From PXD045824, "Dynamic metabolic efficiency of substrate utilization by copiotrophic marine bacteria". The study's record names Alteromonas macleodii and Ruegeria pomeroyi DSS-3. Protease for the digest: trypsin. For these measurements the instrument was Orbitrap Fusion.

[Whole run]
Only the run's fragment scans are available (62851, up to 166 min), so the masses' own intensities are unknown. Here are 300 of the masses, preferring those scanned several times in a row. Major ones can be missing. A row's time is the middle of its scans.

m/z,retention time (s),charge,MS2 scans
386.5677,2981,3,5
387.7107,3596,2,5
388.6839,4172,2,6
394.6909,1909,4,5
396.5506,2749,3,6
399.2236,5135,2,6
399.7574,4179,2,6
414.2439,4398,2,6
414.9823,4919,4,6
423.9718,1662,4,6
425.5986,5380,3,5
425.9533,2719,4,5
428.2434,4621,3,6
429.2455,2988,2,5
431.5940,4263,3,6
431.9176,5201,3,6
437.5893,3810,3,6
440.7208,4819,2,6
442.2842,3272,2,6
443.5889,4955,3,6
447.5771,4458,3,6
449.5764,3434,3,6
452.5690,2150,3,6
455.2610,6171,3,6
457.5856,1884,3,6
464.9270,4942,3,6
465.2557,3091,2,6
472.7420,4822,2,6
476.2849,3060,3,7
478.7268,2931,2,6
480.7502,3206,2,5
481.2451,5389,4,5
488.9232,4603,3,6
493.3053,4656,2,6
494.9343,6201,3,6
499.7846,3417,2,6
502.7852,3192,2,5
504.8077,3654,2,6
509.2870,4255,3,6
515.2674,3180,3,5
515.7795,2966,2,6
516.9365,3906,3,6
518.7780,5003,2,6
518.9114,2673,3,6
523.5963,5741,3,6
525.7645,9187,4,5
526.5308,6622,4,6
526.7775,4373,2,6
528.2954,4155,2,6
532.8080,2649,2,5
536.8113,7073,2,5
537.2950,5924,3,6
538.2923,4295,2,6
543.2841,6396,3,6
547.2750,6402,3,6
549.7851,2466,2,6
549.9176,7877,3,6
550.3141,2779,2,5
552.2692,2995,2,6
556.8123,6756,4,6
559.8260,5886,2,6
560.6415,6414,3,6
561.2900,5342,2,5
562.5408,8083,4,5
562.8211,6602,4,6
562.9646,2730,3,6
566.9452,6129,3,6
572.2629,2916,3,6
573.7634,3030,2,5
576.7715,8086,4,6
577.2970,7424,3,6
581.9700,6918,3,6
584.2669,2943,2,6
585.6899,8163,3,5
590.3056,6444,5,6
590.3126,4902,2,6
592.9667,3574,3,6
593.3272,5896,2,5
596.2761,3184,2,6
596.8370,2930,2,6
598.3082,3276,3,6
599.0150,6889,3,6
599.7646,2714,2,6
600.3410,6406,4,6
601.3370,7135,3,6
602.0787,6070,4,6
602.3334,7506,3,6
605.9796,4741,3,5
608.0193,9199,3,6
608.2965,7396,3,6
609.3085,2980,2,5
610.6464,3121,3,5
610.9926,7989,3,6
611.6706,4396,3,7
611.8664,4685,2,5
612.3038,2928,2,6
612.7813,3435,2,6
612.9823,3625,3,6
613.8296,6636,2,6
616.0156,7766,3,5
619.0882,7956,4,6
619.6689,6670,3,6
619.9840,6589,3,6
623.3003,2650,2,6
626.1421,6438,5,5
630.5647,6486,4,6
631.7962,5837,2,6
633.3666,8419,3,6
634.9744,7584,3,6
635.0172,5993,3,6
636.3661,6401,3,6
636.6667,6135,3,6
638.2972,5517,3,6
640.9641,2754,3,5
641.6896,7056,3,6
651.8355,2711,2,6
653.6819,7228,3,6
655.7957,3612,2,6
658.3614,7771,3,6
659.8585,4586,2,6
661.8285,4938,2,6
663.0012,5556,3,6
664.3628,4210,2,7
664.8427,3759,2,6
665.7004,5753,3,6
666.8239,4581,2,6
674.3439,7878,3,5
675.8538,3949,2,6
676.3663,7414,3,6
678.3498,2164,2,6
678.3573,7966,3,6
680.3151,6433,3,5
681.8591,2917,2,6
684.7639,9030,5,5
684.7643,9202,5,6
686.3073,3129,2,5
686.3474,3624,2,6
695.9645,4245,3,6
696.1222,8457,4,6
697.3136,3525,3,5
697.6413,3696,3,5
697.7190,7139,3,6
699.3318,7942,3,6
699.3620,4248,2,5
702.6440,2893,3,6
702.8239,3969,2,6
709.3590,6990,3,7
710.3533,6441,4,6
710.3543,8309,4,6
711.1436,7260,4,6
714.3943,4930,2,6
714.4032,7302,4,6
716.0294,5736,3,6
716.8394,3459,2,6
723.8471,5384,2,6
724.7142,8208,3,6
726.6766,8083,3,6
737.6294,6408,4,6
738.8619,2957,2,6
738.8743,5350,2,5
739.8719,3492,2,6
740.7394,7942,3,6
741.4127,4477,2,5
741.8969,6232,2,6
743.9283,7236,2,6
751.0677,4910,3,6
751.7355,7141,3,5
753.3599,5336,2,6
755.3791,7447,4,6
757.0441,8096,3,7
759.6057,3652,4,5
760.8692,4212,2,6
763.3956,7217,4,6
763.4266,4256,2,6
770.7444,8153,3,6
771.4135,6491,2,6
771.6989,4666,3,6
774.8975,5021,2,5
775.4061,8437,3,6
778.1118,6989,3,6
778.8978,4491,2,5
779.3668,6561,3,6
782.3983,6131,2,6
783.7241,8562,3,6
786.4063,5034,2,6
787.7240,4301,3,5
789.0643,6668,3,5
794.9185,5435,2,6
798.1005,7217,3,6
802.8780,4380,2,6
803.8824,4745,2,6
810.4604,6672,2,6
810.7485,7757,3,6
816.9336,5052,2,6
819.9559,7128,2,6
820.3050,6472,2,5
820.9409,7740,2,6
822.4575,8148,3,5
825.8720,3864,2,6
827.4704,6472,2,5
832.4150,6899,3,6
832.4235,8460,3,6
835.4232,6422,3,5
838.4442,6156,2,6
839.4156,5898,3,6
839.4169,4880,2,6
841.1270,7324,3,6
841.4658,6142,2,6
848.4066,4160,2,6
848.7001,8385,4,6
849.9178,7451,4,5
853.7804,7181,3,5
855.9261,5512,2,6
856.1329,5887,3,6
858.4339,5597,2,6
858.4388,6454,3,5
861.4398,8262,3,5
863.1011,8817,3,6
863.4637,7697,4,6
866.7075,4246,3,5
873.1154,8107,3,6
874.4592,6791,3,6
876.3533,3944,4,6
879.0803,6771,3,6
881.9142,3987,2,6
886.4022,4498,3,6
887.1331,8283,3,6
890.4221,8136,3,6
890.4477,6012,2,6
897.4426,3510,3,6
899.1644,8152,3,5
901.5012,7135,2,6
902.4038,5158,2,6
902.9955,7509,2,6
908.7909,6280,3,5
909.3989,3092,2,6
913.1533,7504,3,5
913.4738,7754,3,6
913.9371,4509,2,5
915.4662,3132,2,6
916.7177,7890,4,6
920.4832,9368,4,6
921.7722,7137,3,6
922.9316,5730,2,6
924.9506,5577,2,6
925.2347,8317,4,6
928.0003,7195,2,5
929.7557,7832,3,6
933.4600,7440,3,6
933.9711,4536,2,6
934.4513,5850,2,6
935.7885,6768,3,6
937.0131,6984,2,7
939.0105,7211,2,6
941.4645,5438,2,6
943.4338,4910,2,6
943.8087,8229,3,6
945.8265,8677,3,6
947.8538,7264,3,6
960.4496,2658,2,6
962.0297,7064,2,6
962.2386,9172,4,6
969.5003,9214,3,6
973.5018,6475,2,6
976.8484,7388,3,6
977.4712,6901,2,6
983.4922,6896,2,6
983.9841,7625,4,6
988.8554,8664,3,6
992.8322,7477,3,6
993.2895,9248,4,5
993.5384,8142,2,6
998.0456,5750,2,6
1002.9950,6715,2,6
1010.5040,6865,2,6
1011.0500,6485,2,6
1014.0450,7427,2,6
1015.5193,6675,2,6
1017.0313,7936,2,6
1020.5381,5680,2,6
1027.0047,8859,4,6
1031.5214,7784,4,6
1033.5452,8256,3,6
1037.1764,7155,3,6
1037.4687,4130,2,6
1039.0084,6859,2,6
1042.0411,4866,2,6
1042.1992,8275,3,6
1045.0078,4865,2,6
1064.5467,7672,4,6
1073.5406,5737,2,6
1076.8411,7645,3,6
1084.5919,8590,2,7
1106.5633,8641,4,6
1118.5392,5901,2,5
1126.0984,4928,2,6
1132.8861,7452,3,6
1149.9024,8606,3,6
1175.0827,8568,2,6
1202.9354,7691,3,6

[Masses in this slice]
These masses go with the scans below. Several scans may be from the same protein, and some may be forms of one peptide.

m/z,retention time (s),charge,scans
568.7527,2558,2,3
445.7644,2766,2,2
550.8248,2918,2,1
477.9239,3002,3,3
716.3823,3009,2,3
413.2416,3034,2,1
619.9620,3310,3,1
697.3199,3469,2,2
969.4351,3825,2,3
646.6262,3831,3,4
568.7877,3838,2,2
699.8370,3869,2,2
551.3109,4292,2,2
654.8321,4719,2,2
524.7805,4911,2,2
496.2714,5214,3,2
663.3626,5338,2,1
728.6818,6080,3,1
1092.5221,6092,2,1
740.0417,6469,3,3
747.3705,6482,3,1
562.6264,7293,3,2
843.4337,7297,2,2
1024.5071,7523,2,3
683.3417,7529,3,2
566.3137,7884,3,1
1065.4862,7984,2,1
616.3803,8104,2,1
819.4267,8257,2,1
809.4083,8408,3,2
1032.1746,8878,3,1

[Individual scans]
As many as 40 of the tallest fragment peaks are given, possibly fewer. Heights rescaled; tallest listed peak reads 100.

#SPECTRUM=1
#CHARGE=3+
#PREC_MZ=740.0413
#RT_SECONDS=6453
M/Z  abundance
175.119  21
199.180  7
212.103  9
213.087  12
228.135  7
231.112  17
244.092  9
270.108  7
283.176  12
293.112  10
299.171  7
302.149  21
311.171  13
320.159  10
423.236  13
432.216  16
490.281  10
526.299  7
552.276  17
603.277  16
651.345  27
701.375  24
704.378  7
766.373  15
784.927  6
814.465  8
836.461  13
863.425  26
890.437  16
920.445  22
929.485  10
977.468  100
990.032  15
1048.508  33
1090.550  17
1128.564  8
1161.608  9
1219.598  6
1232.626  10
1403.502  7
Assigned peaks:
y1	175.119
y3	423.236
y4	552.276
y5	651.345
y6	766.373
y7	863.425
y7^2	432.216
y8	920.445
y9	977.468
y10	1090.550
y11	1219.598
b6	526.299
b10	836.461
b12	1128.564
internal PGG	212.103
internal PD	213.087
internal LGG	228.135
internal GPD	270.108
internal YE	293.112
internal LGQ	299.171
internal PGGV	311.171
internal GVY	320.159
internal PGGVYE	603.277
Assignment: GVLGQAPGGVYELGGPDVETFR
Probability: 99%
Not ruled out: none close
Source protein: NADH ubiquinone oxidoreductase, putative (SPO3772, Q5LLZ2)

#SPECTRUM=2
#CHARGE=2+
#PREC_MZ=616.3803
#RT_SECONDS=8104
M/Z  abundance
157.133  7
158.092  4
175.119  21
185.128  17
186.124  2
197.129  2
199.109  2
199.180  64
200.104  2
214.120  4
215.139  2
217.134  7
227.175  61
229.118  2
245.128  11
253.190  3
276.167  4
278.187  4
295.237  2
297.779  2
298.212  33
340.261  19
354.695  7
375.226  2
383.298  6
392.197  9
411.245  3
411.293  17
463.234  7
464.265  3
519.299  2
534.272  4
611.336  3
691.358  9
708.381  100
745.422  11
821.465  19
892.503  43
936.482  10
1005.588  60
Assigned peaks:
y1	175.119
y4	464.265
y5	611.336
y6	708.381
y6^2	354.695
y7	821.465
y7^2	411.245
y8	892.503
y9	1005.588
b2	227.175
b3	340.261
b4	411.293
y1-17	158.092
y6-17	691.358
a2	199.180
internal IA-28	157.133
internal IA	185.128
internal PF-28	217.134
internal PF	245.128
internal IIA	298.212
internal PFF	392.197
internal PFFA	463.234
internal PFFAA	534.272
Assignment: IIIALPFFAAR
Probability: 99%
Not ruled out: none close
Source protein: NADH ubiquinone oxidoreductase, putative (SPO3772, Q5LLZ2)

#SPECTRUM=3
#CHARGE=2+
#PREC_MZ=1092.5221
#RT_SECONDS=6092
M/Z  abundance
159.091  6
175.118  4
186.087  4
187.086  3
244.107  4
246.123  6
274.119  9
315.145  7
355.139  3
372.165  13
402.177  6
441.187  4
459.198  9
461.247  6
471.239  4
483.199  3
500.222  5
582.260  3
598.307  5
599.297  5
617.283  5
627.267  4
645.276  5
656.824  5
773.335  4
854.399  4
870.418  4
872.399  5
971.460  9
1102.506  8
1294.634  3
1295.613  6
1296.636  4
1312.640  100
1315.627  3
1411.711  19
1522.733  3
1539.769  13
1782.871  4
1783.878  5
Assigned peaks:
y1	175.118
y4	461.247
y5	598.307
y8	870.418
y9	971.460
y10	1102.506
y12	1312.640
y12^2	656.824
y13	1411.711
y14	1539.769
y16	1782.871
b2	274.119
b3	402.177
b4	459.198
b5	645.276
b6	773.335
b7	872.399
y11-18^2	599.297
y12-18	1294.634
y12-17	1295.613
y14-17	1522.733
b4-18	441.187
b5-18	627.267
b7-18	854.399
a2	246.123
a5	617.283
internal QG	186.087
internal GW	244.107
internal WQ	315.145
internal WQG	372.165
internal QGWQ	500.222
immonium W	159.091
y16 13C	1783.878
Assignment: SWQGWQVPLMTNSAHSQAR
Probability: 99%
Not ruled out: none close
Source protein: Aspartokinase (SPO3035, Q5LP17)

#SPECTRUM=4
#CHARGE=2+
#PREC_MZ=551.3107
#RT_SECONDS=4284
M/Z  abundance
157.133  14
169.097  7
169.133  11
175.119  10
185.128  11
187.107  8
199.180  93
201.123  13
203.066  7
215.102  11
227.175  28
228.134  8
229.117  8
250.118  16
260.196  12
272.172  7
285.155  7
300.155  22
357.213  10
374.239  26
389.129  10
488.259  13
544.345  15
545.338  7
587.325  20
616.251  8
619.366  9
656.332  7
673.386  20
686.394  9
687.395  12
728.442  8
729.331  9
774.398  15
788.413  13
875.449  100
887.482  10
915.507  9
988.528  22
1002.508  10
Assigned peaks:
y2	260.196
y3	374.239
y5	544.345
y6	673.386
y7	788.413
y8	875.449
y9	988.528
b2	227.175
y3-17	357.213
a2	199.180
internal LS	201.123
internal SD	203.066
internal IN	228.134
internal GIN	285.155
internal SDEG	389.129
Assignment: ILSDEGINIK
Probability: 99%
Not ruled out: none close
Source protein: Aspartokinase (SPO3035, Q5LP17)
Looks chimeric with: ALDLVVGQQR/2 at m/z 549.82, with y1 175.119, b2 185.128, b3 300.155, y4 488.259, y5 587.325, y6 686.394

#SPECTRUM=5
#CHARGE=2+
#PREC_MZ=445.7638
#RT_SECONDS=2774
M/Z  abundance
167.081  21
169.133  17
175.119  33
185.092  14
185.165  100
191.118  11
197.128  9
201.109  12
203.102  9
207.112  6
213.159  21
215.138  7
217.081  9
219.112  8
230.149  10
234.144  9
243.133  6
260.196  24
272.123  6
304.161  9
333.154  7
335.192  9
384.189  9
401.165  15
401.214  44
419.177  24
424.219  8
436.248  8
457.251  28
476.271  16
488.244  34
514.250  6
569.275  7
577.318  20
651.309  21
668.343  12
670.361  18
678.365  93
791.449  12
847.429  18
Assigned peaks:
y2	260.196
y4	476.271
y5	577.318
y6	678.365
y7	791.449
b2	213.159
a2	185.165
internal TTSE	419.177
Assignment: VITTSEIK
Probability: 99%
Not ruled out: none close
Source protein: Aspartokinase (SPO3035, Q5LP17)
Looks chimeric with: EMTKPVYSPER/3 at m/z 446.22, with y1 175.119, y2 304.161, y3 401.214, y4 488.244, y5 651.309, y7 847.429

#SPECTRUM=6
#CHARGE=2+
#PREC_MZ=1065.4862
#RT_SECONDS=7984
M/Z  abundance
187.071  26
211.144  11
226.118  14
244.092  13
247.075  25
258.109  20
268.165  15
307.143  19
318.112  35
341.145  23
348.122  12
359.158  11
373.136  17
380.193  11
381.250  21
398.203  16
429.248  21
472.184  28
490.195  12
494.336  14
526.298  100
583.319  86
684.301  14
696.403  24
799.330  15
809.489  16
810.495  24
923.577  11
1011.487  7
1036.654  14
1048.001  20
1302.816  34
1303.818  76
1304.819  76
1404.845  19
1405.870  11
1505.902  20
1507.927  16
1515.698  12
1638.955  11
Assigned peaks:
y2	307.143
y5	684.301
y6	799.330
y8	1011.487
y12	1515.698
b2	187.071
b3	244.092
b4	373.136
Assignment: DAGELEFEDLLVDYDVC(+57.02)K
Probability: 90%
Not ruled out: none close
Source protein: Aspartokinase (SPO3035, Q5LP17)

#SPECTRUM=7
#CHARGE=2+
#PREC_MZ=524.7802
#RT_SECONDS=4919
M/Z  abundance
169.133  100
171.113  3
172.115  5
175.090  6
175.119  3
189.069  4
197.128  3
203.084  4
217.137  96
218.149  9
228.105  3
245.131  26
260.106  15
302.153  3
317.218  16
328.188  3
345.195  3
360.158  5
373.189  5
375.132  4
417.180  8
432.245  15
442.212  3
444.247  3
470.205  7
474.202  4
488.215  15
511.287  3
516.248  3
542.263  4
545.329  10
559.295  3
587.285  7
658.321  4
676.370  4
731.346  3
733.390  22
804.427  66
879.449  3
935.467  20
Assigned peaks:
y2	218.149
y3	317.218
y4	432.245
y5	545.329
y6	676.370
y7	733.390
y8	804.427
y9	935.467
b2	245.131
b4	373.189
a2	217.137
a4	345.195
internal VA	171.113
internal MA-28	175.090
internal GM	189.069
internal MA	203.084
internal MAG	260.106
internal GML	302.153
internal LDV	328.188
internal MLD	360.158
internal GMLD	417.180
Assignment: IMAGMLDVAK
Probability: 99%
Not ruled out: none close
Source protein: NADH ubiquinone oxidoreductase, putative (SPO3772, Q5LLZ2)

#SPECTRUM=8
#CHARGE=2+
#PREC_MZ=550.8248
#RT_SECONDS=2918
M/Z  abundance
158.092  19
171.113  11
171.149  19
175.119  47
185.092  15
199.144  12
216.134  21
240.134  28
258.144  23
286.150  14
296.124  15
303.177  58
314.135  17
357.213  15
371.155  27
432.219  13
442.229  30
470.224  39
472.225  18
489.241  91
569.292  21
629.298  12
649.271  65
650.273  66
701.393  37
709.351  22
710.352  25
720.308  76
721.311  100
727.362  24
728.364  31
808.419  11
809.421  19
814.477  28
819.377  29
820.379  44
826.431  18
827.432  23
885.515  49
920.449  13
Assigned peaks:
y1	175.119
y7	701.393
y8	814.477
y9	885.515
b2	216.134
y1-17	158.092
b6-17	569.292
Assignment: SKALGEAGVLR
Probability: 90%
Not ruled out: none close
Source protein: NADH ubiquinone oxidoreductase, putative (SPO3772, Q5LLZ2)

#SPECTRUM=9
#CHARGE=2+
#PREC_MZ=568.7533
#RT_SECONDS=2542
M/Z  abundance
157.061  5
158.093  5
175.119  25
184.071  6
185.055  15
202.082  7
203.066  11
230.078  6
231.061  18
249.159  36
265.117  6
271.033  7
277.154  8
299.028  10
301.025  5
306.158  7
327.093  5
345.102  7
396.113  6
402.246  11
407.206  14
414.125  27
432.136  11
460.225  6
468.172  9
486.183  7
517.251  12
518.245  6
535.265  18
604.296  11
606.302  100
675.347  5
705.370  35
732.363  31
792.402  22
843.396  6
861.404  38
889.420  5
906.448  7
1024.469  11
Assigned peaks:
y1	175.119
y2	306.158
y3	407.206
y4	535.265
y5	606.302
y6	705.370
y7	792.402
y8	906.448
b2	231.061
b3	345.102
b4	432.136
y1-17	158.093
y4-18	517.251
y8-17	889.420
b3-18	327.093
b4-18	414.125
a2	203.066
internal NS-18	184.071
internal NS	202.082
internal DN	230.078
Assignment: DDNSVAQTMR
Probability: 99%
Not ruled out: none close
Source protein: NADH ubiquinone oxidoreductase, putative (SPO3772, Q5LLZ2)

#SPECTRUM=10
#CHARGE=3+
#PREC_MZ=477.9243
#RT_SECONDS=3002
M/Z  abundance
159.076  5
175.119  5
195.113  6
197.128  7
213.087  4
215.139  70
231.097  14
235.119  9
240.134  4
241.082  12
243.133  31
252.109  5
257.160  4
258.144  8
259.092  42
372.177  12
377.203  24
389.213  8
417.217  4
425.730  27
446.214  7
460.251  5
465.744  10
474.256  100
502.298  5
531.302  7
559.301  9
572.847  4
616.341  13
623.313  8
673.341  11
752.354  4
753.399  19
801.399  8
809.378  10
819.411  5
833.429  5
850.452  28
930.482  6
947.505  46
Assigned peaks:
y3	389.213
y3^2	195.113
y4	502.298
y5	616.341
y6	753.399
y6^2	377.203
y7	850.452
y7^2	425.730
y8	947.505
y8^2	474.256
b2	243.133
b3	372.177
y2-18	257.160
y2-17	258.144
y7-17	833.429
y7-17^2	417.217
a2	215.139
internal EE-28	231.097
internal PH	235.119
internal EE-18	241.082
internal HN	252.109
internal EE	259.092
internal PPHN	446.214
internal PPHNI	559.301
internal PPHNIN	673.341
Assignment: IEEIPPHNINQK
Probability: 99%
Not ruled out: none close
Source protein: Aspartokinase (SPO3035, Q5LP17)
Looks chimeric with: FGEYSPTR/2 at m/z 478.73, with y1 175.119, y4 460.251, y5 623.313, y6 752.354, y7 809.378

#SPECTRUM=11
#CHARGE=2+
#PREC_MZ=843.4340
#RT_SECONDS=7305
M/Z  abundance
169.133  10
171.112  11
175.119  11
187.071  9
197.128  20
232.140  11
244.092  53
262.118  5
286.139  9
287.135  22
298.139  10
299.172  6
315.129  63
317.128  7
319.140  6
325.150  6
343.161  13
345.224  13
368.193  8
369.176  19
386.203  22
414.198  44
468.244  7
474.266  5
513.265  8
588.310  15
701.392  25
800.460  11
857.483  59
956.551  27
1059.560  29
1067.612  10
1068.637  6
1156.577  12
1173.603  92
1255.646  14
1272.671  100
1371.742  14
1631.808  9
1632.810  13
Assigned peaks:
y1	175.119
y2	232.140
y3	345.224
y4	474.266
y5	588.310
y6	701.392
y7	800.460
y8	857.483
y9	956.551
y10	1059.560
y11	1173.603
y12	1272.671
y13	1371.742
b3	244.092
b4	315.129
b5	414.198
b6	513.265
y11-17	1156.577
y12-17	1255.646
a4	287.135
a5	386.203
internal AV	171.112
internal AD	187.071
internal DAV	286.139
internal VNC	317.128
Assignment: GADAVVNCVGVLNELGR
Probability: 99%
Not ruled out: none close
Source protein: NADH ubiquinone oxidoreductase, putative (SPO3772, Q5LLZ2)

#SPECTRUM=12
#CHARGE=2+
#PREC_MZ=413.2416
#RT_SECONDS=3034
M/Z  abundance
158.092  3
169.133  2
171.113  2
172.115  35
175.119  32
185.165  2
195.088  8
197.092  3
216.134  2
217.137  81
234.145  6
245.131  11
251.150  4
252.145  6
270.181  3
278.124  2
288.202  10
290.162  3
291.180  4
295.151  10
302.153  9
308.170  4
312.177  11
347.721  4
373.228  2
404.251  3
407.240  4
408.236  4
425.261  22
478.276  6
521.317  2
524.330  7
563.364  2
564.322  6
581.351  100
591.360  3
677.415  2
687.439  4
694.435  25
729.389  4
Assigned peaks:
y1	175.119
y2	312.177
y3	425.261
y4	524.330
y5	581.351
y5^2	291.180
y6	694.435
y6^2	347.721
b2	245.131
b3	302.153
y1-17	158.092
y2-17	295.151
y3-17	408.236
y5-17	564.322
y6-17	677.415
a2	217.137
internal LG	171.113
internal IH	251.150
internal LGV	270.181
internal GVIH	407.240
Assignment: MLGVIHR
Probability: 99%
Not ruled out: none close
Source protein: NADH ubiquinone oxidoreductase, putative (SPO3772, Q5LLZ2)
Looks chimeric with: HGLIGLSK/2 at m/z 412.75, with b2 195.088, y2 234.145, b3 308.170, y4 404.251, b5 478.276, b6 591.360, y7 687.439

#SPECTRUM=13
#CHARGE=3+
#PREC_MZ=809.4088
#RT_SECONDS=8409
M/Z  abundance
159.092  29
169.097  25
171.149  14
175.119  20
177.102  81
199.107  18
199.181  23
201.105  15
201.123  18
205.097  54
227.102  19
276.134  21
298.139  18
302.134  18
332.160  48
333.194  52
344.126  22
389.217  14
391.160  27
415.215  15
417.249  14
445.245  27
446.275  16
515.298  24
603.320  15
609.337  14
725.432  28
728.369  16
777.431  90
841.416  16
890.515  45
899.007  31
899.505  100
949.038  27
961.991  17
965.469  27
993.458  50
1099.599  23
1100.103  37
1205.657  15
Assigned peaks:
y2	333.194
y3	446.275
y4	609.337
y6	777.431
y6^2	389.217
y7	890.515
y10	1205.657
y14^2	841.416
y17^2	961.991
b2	205.097
b3	276.134
b4	391.160
b10	993.458
a2	177.102
a10	965.469
internal AP	169.097
internal TV	201.123
internal PAY	332.160
internal PMD	344.126
internal LPAY	445.245
immonium W	159.092
Assignment: GFADLGIAPEPMDTVLPAYLWK + a sodium ion in place of a proton (+21.982 Da) (site open)
Probability: 90%
Not ruled out: none close
Source protein: NADH ubiquinone oxidoreductase, putative (SPO3772, Q5LLZ2)

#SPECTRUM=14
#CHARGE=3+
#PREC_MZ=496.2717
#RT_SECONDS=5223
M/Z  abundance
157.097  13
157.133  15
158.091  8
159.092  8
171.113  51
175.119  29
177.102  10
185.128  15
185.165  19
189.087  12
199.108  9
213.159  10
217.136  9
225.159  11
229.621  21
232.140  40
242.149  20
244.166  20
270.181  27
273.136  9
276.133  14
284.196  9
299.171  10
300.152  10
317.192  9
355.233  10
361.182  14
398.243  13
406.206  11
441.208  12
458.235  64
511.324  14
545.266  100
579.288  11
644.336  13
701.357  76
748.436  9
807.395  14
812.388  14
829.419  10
Assigned peaks:
y1	175.119
y2	232.140
y3	361.182
y4	458.235
y4^2	229.621
y5	545.266
y5^2	273.136
y6	644.336
y7	701.357
y8	829.419
b2	171.113
b3	270.181
b6	511.324
y1-17	158.091
y4-17	441.208
y8-17	812.388
y8-18^2	406.206
internal GV	157.097
internal IA-28	157.133
internal IA	185.128
internal VI-28	185.165
internal VI	213.159
internal IAG	242.149
internal FQ	276.133
internal AVI	284.196
internal AVIA	355.233
Assignment: VAVIAGFQGVSPEGR
Probability: 99%
Not ruled out: none close
Source protein: Aspartokinase (SPO3035, Q5LP17)

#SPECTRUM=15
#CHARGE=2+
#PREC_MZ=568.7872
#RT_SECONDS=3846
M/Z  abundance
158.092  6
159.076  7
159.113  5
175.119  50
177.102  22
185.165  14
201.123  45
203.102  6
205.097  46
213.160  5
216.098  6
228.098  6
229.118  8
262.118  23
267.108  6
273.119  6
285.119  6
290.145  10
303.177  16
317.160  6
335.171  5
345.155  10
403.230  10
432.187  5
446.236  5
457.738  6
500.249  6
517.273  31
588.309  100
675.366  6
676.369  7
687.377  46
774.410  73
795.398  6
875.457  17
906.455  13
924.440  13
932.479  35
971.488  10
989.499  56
Assigned peaks:
y1	175.119
y2	290.145
y3	403.230
y4	517.273
y5	588.309
y6	687.377
y7	774.410
y8	875.457
y9	932.479
y10	989.499
b2	205.097
b3	262.118
y1-17	158.092
y2-17	273.119
y4-17	500.249
y9-18^2	457.738
y10-18	971.488
b4-18	345.155
b5-18	432.187
a2	177.102
internal GT	159.076
internal LD-28	201.123
internal GGT	216.098
internal LD	229.118
Assignment: FGGTSVANLDR
Probability: 99%
Not ruled out: none close
Source protein: Aspartokinase (SPO3035, Q5LP17)

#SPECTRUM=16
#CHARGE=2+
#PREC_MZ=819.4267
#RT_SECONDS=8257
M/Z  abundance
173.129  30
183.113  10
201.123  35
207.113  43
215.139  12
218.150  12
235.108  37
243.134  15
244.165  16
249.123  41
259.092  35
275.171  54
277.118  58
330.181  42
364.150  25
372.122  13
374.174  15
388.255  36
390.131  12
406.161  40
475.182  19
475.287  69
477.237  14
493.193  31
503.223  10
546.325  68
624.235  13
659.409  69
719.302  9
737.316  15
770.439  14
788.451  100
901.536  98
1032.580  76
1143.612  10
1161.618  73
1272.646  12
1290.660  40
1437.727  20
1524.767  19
Assigned peaks:
y2	218.150
y3	275.171
y4	388.255
y5	475.287
y6	546.325
y7	659.409
y8	788.451
y9	901.536
y10	1032.580
y11	1161.618
y12	1290.660
y13	1437.727
y14	1524.767
b2	201.123
b4	477.237
b6	737.316
y8-18	770.439
y11-18	1143.612
y12-18	1272.646
b2-18	183.113
b3-18	330.181
b6-18	719.302
a2	173.129
internal SF-28	207.113
internal LE-28	215.139
internal SF	235.108
internal LE	243.134
internal FE-28	249.123
internal EE	259.092
internal FE	277.118
internal SFE	364.150
internal EEM-18	372.122
internal EML	374.174
internal EEM	390.131
internal FEE	406.161
internal SFEE	493.193
Assignment: ISFEEMLELASLGAK
Probability: 99%
Not ruled out: none close
Source protein: Aspartokinase (SPO3035, Q5LP17)

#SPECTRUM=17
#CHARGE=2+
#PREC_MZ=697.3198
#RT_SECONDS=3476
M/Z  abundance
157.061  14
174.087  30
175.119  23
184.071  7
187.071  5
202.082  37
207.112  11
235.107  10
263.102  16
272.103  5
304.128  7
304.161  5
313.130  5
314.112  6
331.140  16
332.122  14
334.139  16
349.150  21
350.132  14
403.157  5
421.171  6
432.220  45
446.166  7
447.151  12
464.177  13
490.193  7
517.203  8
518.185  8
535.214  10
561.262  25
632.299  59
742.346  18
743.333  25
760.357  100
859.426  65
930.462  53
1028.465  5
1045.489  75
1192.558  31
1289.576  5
Assigned peaks:
y1	175.119
y2	304.161
y4	432.220
y5	561.262
y6	632.299
y7	760.357
y8	859.426
y9	930.462
y10	1045.489
y11	1192.558
b2	202.082
b3	349.150
b4	464.177
b5	535.214
y7-18	742.346
y7-17	743.333
y10-17	1028.465
b2-18	184.071
b3-18	331.140
b3-17	332.122
b4-18	446.166
b4-17	447.151
b5-18	517.203
b5-17	518.185
a2	174.087
internal DA	187.071
internal SF-28	207.112
internal SF	235.107
internal FD	263.102
internal FDA	334.139
internal SFD	350.132
internal SFDA	421.171
Assignment: NSFDAVQAEGAER
Probability: 99%
Not ruled out: none close
Source protein: NADH ubiquinone oxidoreductase, putative (SPO3772, Q5LLZ2)

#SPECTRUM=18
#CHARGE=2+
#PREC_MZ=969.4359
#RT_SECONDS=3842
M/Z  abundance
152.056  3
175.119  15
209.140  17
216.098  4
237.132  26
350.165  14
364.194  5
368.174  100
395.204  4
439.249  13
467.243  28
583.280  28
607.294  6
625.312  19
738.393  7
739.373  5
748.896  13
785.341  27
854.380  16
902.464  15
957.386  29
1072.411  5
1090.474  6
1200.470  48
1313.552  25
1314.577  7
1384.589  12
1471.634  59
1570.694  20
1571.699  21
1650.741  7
Assigned peaks:
y1	175.119
y5	583.280
y7	785.341
y9	957.386
y10	1072.411
y12	1200.470
y13	1313.552
y14	1384.589
y15	1471.634
y16	1570.694
y17^2	854.380
b3	368.174
b4	467.243
b6	625.312
b7	738.393
b3-18	350.165
b6-18	607.294
a4	439.249
internal VH-28	209.140
internal VH	237.132
internal HVSA	395.204
y16 13C	1571.699
Assignment: MVHVSAIGADGDSDSAYSR
Probability: 99%
Not ruled out: none close
Source protein: NADH ubiquinone oxidoreductase, putative (SPO3772, Q5LLZ2)

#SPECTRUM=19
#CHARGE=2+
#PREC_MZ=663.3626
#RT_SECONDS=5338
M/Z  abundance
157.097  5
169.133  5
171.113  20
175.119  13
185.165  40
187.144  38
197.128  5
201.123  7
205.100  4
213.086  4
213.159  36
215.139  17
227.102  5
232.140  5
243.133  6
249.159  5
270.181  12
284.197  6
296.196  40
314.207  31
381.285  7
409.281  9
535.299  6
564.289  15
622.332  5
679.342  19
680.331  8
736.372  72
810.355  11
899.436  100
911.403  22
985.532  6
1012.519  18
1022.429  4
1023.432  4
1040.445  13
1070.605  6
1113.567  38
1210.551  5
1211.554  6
Assigned peaks:
y1	175.119
y2	232.140
y5	535.299
y6	622.332
y8	736.372
y9	899.436
y10	1012.519
y11	1113.567
b2	213.159
b3	314.207
b3-18	296.196
b4-18	409.281
a2	185.165
internal VG	157.097
internal TI-28	187.144
internal TI-18	197.128
internal VT	201.123
internal TI	215.139
Assignment: LVTIYGGSGFVGR
Probability: 99%
Not ruled out: none close
Source protein: NADH ubiquinone oxidoreductase, putative (SPO3772, Q5LLZ2)
Looks chimeric with: LGLETMDNGAFR/2 at m/z 662.32, with b2 171.113, b3 284.197, y5 564.289, y7 810.355, y8 911.403, y9 1040.445, y11 1210.551

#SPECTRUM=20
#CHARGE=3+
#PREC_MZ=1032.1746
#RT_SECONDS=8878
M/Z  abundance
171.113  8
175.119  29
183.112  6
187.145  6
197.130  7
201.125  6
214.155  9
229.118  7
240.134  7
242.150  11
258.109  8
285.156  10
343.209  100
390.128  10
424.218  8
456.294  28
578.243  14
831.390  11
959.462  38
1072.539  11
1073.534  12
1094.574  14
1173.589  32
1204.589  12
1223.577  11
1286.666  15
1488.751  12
Assigned peaks:
y1	175.119
y3	343.209
y4	456.294
y7	831.390
y8	959.462
y9	1072.539
y10	1173.589
y11	1286.666
y13	1488.751
b5	578.243
b3-18	390.128
internal AV	171.113
internal DI-28	201.125
internal LQ-28	214.155
internal DI	229.118
internal LQ	242.150
internal QE	258.109
y9 13C	1073.534
Assignment: EYDAVVSSGENITAGLMALTLQEMDIPAR
Probability: 90%
Not ruled out: none close
Source protein: Aspartokinase (SPO3035, Q5LP17)

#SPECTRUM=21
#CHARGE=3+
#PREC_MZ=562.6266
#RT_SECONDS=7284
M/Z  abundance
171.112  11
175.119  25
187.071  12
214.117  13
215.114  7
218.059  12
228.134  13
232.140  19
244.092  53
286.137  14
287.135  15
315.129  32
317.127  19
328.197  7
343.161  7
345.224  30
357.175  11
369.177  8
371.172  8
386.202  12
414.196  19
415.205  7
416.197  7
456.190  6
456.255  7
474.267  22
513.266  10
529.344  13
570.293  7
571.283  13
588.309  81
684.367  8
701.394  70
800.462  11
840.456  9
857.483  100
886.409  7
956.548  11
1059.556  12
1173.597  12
The same neutral mass as scan 11, at another charge and at about the same time. Shared peaks include scan 11's y4, y5, y6, y7, y8, y9, y10 and y11.
Assigned peaks:
y1	175.119
y2	232.140
y3	345.224
y4	474.267
y5	588.309
y6	701.394
y7	800.462
y8	857.483
y9	956.548
y10	1059.556
y11	1173.597
b3	244.092
b4	315.129
b5	414.196
b6	513.266
b10	886.409
y2-17	215.114
y3-17	328.197
y4-18	456.255
y5-18	570.293
y5-17	571.283
y6-17	684.367
y8-17	840.456
a4	287.135
a5	386.202
internal AV	171.112
internal AD	187.071
internal VN	214.117
internal NC	218.059
internal LN	228.134
internal DAV	286.137
internal VNC	317.127
internal LNE	357.175
internal VVNC	416.197
Assignment: GADAVVNCVGVLNELGR
Probability: 99%
Not ruled out: none close
Source protein: NADH ubiquinone oxidoreductase, putative (SPO3772, Q5LLZ2)

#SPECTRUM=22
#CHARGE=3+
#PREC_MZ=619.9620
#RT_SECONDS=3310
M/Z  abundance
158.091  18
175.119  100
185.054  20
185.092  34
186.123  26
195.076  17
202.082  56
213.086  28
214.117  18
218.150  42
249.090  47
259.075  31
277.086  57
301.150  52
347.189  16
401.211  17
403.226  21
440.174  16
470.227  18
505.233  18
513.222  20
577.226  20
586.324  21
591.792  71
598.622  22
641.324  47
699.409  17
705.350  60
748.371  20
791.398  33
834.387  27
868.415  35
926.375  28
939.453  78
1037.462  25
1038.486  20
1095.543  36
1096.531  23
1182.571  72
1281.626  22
Assigned peaks:
y2	218.150
y3	347.189
y6	705.350
y7	868.415
y8	939.453
y8^2	470.227
y10	1095.543
y11	1182.571
y11^2	591.792
y12	1281.626
y12^2	641.324
y15^2	791.398
b2	277.086
b5	577.226
y5-17^2	301.150
b2-64	213.086
b2-18	259.075
a2	249.090
p-64^3	598.622
internal NV-28	186.123
internal SN	202.082
internal NV	214.117
Assignment: M(+15.99)ESNVVSGVAYSRDEAK
Probability: 99%
Not ruled out: none close
Source protein: Aspartokinase (SPO3035, Q5LP17)

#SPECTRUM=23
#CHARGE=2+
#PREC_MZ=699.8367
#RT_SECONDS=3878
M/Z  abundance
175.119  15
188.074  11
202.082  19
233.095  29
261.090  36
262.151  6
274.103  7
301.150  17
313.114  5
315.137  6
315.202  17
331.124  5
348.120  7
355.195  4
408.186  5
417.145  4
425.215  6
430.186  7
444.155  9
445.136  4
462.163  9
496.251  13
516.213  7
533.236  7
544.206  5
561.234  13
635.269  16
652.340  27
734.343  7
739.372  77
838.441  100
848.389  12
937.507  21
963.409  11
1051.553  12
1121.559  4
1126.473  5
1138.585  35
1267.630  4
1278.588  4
Assigned peaks:
y1	175.119
y2	262.151
y3	425.215
y4	496.251
y6	652.340
y7	739.372
y8	838.441
y9	937.507
y10	1051.553
y11	1138.585
y12	1267.630
b2	261.090
b3	348.120
b4	462.163
b5	561.234
y3-17	408.186
y11-17	1121.559
b4-18	444.155
b4-17	445.136
b5-17	544.206
a2	233.095
a5	533.236
internal SN	202.082
internal SNV	301.150
internal ESN-18	313.114
internal ESN	331.124
Assignment: MESNVVSGVAYSR
Probability: 99%
Not ruled out: none close
Source protein: Aspartokinase (SPO3035, Q5LP17)

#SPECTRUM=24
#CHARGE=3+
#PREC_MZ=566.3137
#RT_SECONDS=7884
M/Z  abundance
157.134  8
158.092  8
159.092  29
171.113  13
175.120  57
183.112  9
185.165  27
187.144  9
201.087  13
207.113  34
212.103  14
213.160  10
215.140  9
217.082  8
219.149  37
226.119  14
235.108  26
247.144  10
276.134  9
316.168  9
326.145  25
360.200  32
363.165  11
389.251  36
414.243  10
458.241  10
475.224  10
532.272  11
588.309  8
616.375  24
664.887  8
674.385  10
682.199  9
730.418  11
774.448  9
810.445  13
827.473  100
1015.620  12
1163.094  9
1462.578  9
Assigned peaks:
y1	175.120
y3	389.251
y5	616.375
y6	730.418
y7	827.473
y7^2	414.243
b2	247.144
y1-17	158.092
y7-17	810.445
b3-18	316.168
a2	219.149
internal LT-28	187.144
internal SF-28	207.113
internal PN	212.103
internal LT	215.140
internal SF	235.108
internal FQ	276.134
internal PNN	326.145
internal SFQ	363.165
Assignment: FVSFQLFPNNILTR via the M+1 peak
Probability: 90%
Not ruled out: none close
Source protein: NADH ubiquinone oxidoreductase, putative (SPO3772, Q5LLZ2)

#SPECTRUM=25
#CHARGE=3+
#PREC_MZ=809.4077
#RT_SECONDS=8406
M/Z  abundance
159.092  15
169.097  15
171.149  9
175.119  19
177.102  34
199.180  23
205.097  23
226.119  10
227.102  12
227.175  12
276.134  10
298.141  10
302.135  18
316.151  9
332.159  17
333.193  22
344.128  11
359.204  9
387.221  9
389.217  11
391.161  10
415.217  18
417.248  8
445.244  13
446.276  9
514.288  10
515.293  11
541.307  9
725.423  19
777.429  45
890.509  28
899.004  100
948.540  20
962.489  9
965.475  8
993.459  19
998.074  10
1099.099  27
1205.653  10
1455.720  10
Assigned peaks:
y2	333.193
y3	446.276
y6	777.429
y6^2	389.217
y7	890.509
y10	1205.653
b2	205.097
b3	276.134
b4	391.161
b10	993.459
a2	177.102
a10	965.475
internal DTV-18	298.141
internal DTV	316.151
internal PAY	332.159
internal PMD	344.128
internal LPAY	445.244
immonium W	159.092
Assignment: GFADLGIAPEPMDTVLPAYLWK + a sodium ion in place of a proton (+21.982 Da) (site open)
Probability: 40%
Not ruled out: anything else - 60%
Source protein: NADH ubiquinone oxidoreductase, putative (SPO3772, Q5LLZ2), if the peptide is right

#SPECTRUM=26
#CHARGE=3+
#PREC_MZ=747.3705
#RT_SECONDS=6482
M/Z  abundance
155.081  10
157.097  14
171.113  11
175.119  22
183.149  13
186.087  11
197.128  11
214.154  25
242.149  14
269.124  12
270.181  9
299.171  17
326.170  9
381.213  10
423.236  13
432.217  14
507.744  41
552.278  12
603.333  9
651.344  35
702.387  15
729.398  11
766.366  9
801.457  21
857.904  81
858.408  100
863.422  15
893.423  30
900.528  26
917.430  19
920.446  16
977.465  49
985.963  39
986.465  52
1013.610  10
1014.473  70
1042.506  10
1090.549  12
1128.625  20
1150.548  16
Compared with scan 1, the neutral mass is about 21.99 Da heavier. The peaks in common include scan 1's y4, y5, y6, y7, y7^2, y8, y9 and y10. Moved by the same mass: that scan's b12 to 1150.548.
Assigned peaks:
y1	175.119
y3	423.236
y4	552.278
y5	651.344
y6	766.366
y7	863.422
y7^2	432.217
y8	920.446
y9	977.465
y10	1090.549
y16^2	857.904
y17^2	893.423
y19^2	985.963
y20^2	1042.506
b2	157.097
b3	270.181
b12	1150.548
internal PG	155.081
internal LG	171.113
internal GQ	186.087
internal LGQ	299.171
y16^2 13C	858.408
y19^2 13C	986.465
Assignment: GVLGQAPGGVYELGGPDVETFR plus a sodium ion in place of a proton (+21.982 Da), site not determined
Probability: 90%
Not ruled out: none close
Source protein: NADH ubiquinone oxidoreductase, putative (SPO3772, Q5LLZ2)

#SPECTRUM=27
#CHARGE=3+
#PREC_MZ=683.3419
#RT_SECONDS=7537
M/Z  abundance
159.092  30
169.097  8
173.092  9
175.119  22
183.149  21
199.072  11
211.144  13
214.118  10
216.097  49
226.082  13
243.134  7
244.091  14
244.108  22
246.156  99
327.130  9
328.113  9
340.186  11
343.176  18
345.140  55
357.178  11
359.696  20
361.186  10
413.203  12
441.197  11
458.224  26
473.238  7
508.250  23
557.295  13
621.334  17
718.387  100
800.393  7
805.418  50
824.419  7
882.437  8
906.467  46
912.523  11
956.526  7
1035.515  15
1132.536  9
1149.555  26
Assigned peaks:
y1	175.119
y2	246.156
y3	361.186
y4	508.250
y5	621.334
y6	718.387
y6^2	359.696
y7	805.418
y8	906.467
y9	1035.515
y10	1149.555
b2	216.097
b3	345.140
b4	458.224
b5	557.295
b7	800.393
b2-17	199.072
b3-18	327.130
b3-17	328.113
b4-17	441.197
b8-17	882.437
internal PL-28	183.149
internal PL	211.144
internal VN	214.118
internal NE-18	226.082
internal EL	243.134
internal NE	244.091
internal GW	244.108
internal VGW	343.176
internal NEL	357.178
internal PLFD	473.238
immonium W	159.092
Assignment: TNELVGWVNETSPLFDAR
Probability: 99%
Not ruled out: none close
Source protein: Aspartokinase (SPO3035, Q5LP17)

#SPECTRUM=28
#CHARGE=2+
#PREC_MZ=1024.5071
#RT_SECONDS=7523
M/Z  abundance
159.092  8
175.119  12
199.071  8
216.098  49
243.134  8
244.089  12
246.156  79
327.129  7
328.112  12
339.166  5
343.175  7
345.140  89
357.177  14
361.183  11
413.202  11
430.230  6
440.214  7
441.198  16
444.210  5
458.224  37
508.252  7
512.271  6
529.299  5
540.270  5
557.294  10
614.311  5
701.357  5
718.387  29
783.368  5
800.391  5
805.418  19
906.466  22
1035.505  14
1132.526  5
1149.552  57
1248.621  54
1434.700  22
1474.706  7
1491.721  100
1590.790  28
Same neutral mass as scan 27, in a different charge state and at about the same time. Recurring here: scan 27's y2, y3, y4, y6, y7, y8, y9 and y10.
Assigned peaks:
y1	175.119
y2	246.156
y3	361.183
y4	508.252
y6	718.387
y7	805.418
y8	906.466
y9	1035.505
y10	1149.552
y11	1248.621
y12	1434.700
y13	1491.721
y14	1590.790
b2	216.098
b3	345.140
b4	458.224
b5	557.294
b6	614.311
b7	800.391
y3-18	343.175
y6-17	701.357
y10-17	1132.526
y13-17	1474.706
b2-17	199.071
b3-18	327.129
b3-17	328.112
b4-18	440.214
b4-17	441.198
b5-17	540.270
b7-17	783.368
a4	430.230
a5	529.299
internal EL	243.134
internal NEL-18	339.166
internal NEL	357.177
internal VNET	444.210
immonium W	159.092
Assignment: TNELVGWVNETSPLFDAR
Probability: 99%
Not ruled out: none close
Source protein: Aspartokinase (SPO3035, Q5LP17)

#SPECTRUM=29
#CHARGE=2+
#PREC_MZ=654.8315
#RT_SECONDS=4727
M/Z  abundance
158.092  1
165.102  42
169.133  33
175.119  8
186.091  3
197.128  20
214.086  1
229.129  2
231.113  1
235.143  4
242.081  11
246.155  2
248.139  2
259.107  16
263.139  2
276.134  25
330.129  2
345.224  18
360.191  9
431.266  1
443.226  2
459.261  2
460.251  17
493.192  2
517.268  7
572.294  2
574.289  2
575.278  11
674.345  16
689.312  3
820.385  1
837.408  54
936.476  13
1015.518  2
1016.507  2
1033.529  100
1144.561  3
Assigned peaks:
y1	175.119
y2	246.155
y3	345.224
y4	460.251
y5	575.278
y6	674.345
y7	837.408
y8	936.476
y9	1033.529
y9^2	517.268
b2	276.134
y1-17	158.092
y2-17	229.129
y4-17	443.226
y7-17	820.385
y9-18	1015.518
y9-17	1016.507
y10-17	1144.561
y10-18^2	572.294
b2-17	259.107
a2	248.139
internal PV-28	169.133
internal PV	197.128
internal VY-28	235.143
internal VY	263.139
internal VDD	330.129
internal PVY	360.191
internal PVYV	459.261
internal YVDD	493.192
internal PVYVD	574.289
internal PVYVDD	689.312
Assignment: FQPVYVDDVAR
Probability: 99%
Not ruled out: none close
Source protein: NADH ubiquinone oxidoreductase, putative (SPO3772, Q5LLZ2)

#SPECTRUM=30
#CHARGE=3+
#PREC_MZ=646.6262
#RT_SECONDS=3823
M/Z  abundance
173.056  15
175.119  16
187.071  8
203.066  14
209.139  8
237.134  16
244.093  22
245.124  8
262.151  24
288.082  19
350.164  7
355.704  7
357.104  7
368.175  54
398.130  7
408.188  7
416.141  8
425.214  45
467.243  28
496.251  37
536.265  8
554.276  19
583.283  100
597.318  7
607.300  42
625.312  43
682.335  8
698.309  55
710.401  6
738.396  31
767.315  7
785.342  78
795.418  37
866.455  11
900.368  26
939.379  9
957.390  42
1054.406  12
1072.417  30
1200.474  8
The same neutral mass as scan 18, in a different charge state and at about the same time. Shared peaks include that scan's b6, b7, y1, y5, y7, y9, y10 and y12.
Assigned peaks:
y1	175.119
y2	262.151
y3	425.214
y4	496.251
y5	583.283
y6	698.309
y7	785.342
y8	900.368
y9	957.390
y10	1072.417
y12	1200.474
b3	368.175
b4	467.243
b5	554.276
b6	625.312
b7	738.396
b8	795.418
b9	866.455
y2-17	245.124
y3-17	408.188
y9-18	939.379
y10-18	1054.406
b3-18	350.164
b5-18	536.265
b6-18	607.300
a6	597.318
a7	710.401
internal DG	173.056
internal AD	187.071
internal DS	203.066
internal VH-28	209.139
internal VH	237.134
internal GAD	244.093
internal DGD	288.082
Assignment: MVHVSAIGADGDSDSAYSR
Probability: 99%
Not ruled out: none close
Source protein: NADH ubiquinone oxidoreductase, putative (SPO3772, Q5LLZ2)

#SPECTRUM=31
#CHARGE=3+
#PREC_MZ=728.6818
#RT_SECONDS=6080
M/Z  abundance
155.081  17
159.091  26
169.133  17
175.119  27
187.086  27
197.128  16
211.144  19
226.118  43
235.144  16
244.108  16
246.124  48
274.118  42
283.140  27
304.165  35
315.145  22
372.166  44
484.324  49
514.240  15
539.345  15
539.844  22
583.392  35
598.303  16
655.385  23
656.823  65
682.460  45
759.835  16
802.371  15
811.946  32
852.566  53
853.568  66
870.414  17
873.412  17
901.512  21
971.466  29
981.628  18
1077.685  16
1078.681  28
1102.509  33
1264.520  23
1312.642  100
Same neutral mass as scan 3, at another charge and at about the same time. Shared peaks include that scan's b2, y1, y5, y8, y9, y10, y12 and y12^2.
Assigned peaks:
y1	175.119
y5	598.303
y8	870.414
y9	971.466
y10	1102.509
y12	1312.642
y12^2	656.823
b2	274.118
a2	246.124
internal WQG	372.166
immonium W	159.091
Assignment: SWQGWQVPLMTNSAHSQAR
Probability: 90%
Not ruled out: none close
Source protein: Aspartokinase (SPO3035, Q5LP17)

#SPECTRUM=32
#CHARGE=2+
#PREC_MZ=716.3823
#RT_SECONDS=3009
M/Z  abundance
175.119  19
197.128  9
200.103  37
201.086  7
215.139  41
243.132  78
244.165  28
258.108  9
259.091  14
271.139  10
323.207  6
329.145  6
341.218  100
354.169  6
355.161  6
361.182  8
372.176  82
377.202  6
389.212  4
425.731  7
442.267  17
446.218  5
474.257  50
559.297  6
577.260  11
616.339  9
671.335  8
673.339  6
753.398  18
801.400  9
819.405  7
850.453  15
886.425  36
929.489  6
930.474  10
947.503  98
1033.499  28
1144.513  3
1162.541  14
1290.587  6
Same neutral mass as scan 10, at another charge and at about the same time. Shared peaks include that scan's y3, y5, y6, y6^2, y7, y7^2, y8 and y8^2.
Assigned peaks:
y3	389.212
y5	616.339
y6	753.398
y6^2	377.202
y7	850.453
y7^2	425.731
y8	947.503
y8^2	474.257
b2	243.132
b3	372.176
b8	930.474
b3-18	354.169
a2	215.139
internal EE	259.091
internal PPHNI	559.297
internal PPHNIN	673.339
Assignment: IEEIPPHNINQK
Probability: 99%
Not ruled out: none close
Source protein: Aspartokinase (SPO3035, Q5LP17)
Looks chimeric with: AAGAEFSQNDTPPK/2 at m/z 716.84, with b3 200.103, y2 244.165, b4 271.139, y3 341.218, y4 442.267, y6 671.335, y8 886.425, y10 1162.541, y12 1290.587

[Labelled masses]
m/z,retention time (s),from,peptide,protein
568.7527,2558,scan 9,DDNSVAQTMR,"NADH ubiquinone oxidoreductase, putative (Q5LLZ2)"
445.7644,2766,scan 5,VITTSEIK,Aspartokinase (Q5LP17)
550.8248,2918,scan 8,SKALGEAGVLR,"NADH ubiquinone oxidoreductase, putative (Q5LLZ2)"
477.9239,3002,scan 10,IEEIPPHNINQK,Aspartokinase (Q5LP17)
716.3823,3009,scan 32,IEEIPPHNINQK,Aspartokinase (Q5LP17)
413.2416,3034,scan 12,MLGVIHR,"NADH ubiquinone oxidoreductase, putative (Q5LLZ2)"
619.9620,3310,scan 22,M(+15.99)ESNVVSGVAYSRDEAK,Aspartokinase (Q5LP17)
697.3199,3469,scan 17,NSFDAVQAEGAER,"NADH ubiquinone oxidoreductase, putative (Q5LLZ2)"
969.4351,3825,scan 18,MVHVSAIGADGDSDSAYSR,"NADH ubiquinone oxidoreductase, putative (Q5LLZ2)"
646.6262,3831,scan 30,MVHVSAIGADGDSDSAYSR,"NADH ubiquinone oxidoreductase, putative (Q5LLZ2)"
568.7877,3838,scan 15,FGGTSVANLDR,Aspartokinase (Q5LP17)
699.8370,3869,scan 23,MESNVVSGVAYSR,Aspartokinase (Q5LP17)
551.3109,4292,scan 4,ILSDEGINIK,Aspartokinase (Q5LP17)
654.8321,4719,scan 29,FQPVYVDDVAR,"NADH ubiquinone oxidoreductase, putative (Q5LLZ2)"
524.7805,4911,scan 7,IMAGMLDVAK,"NADH ubiquinone oxidoreductase, putative (Q5LLZ2)"
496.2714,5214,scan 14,VAVIAGFQGVSPEGR,Aspartokinase (Q5LP17)
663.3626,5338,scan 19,LVTIYGGSGFVGR,"NADH ubiquinone oxidoreductase, putative (Q5LLZ2)"
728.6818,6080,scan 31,SWQGWQVPLMTNSAHSQAR,Aspartokinase (Q5LP17)
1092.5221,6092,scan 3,SWQGWQVPLMTNSAHSQAR,Aspartokinase (Q5LP17)
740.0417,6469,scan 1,GVLGQAPGGVYELGGPDVETFR,"NADH ubiquinone oxidoreductase, putative (Q5LLZ2)"
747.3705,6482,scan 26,GVLGQAPGGVYELGGPDVETFR with a sodium ion in place of a proton (+21.982 Da); the site is not settled,"NADH ubiquinone oxidoreductase, putative (Q5LLZ2)"
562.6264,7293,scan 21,GADAVVNCVGVLNELGR,"NADH ubiquinone oxidoreductase, putative (Q5LLZ2)"
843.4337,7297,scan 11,GADAVVNCVGVLNELGR,"NADH ubiquinone oxidoreductase, putative (Q5LLZ2)"
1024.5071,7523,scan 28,TNELVGWVNETSPLFDAR,Aspartokinase (Q5LP17)
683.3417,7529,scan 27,TNELVGWVNETSPLFDAR,Aspartokinase (Q5LP17)
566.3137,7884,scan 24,FVSFQLFPNNILTR via the M+1 peak,"NADH ubiquinone oxidoreductase, putative (Q5LLZ2)"
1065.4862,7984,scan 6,DAGELEFEDLLVDYDVC(+57.02)K,Aspartokinase (Q5LP17)
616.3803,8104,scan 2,IIIALPFFAAR,"NADH ubiquinone oxidoreductase, putative (Q5LLZ2)"
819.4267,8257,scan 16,ISFEEMLELASLGAK,Aspartokinase (Q5LP17)
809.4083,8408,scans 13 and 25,"GFADLGIAPEPMDTVLPAYLWK and a sodium ion in place of a proton (+21.982 Da), position not fixed by the fragments","NADH ubiquinone oxidoreductase, putative (Q5LLZ2)"
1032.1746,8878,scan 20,EYDAVVSSGENITAGLMALTLQEMDIPAR,Aspartokinase (Q5LP17)

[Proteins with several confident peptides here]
- Scans 1, 2, 7, 8, 9, 11, 12, 13, 17, 18, 19, 21, 24, 26, 29 and 30: 13 peptides of NADH ubiquinone oxidoreductase, putative (SPO3772, Q5LLZ2). These scans cover residues 4-16, 60-99, 112-141, 184-194, 199-220, 226-232, 235-269 and 287-308 of its 327 residues. Scan 25 may belong here too.
- Scans 3, 4, 5, 6, 10, 14, 15, 16, 20, 22, 23, 27, 28, 31 and 32: 12 peptides of Aspartokinase (SPO3035, Q5LP17). These scans cover residues 8-18, 47-124, 131-145, 196-210, 251-267, 330-347 and 368-385 of its 412 residues.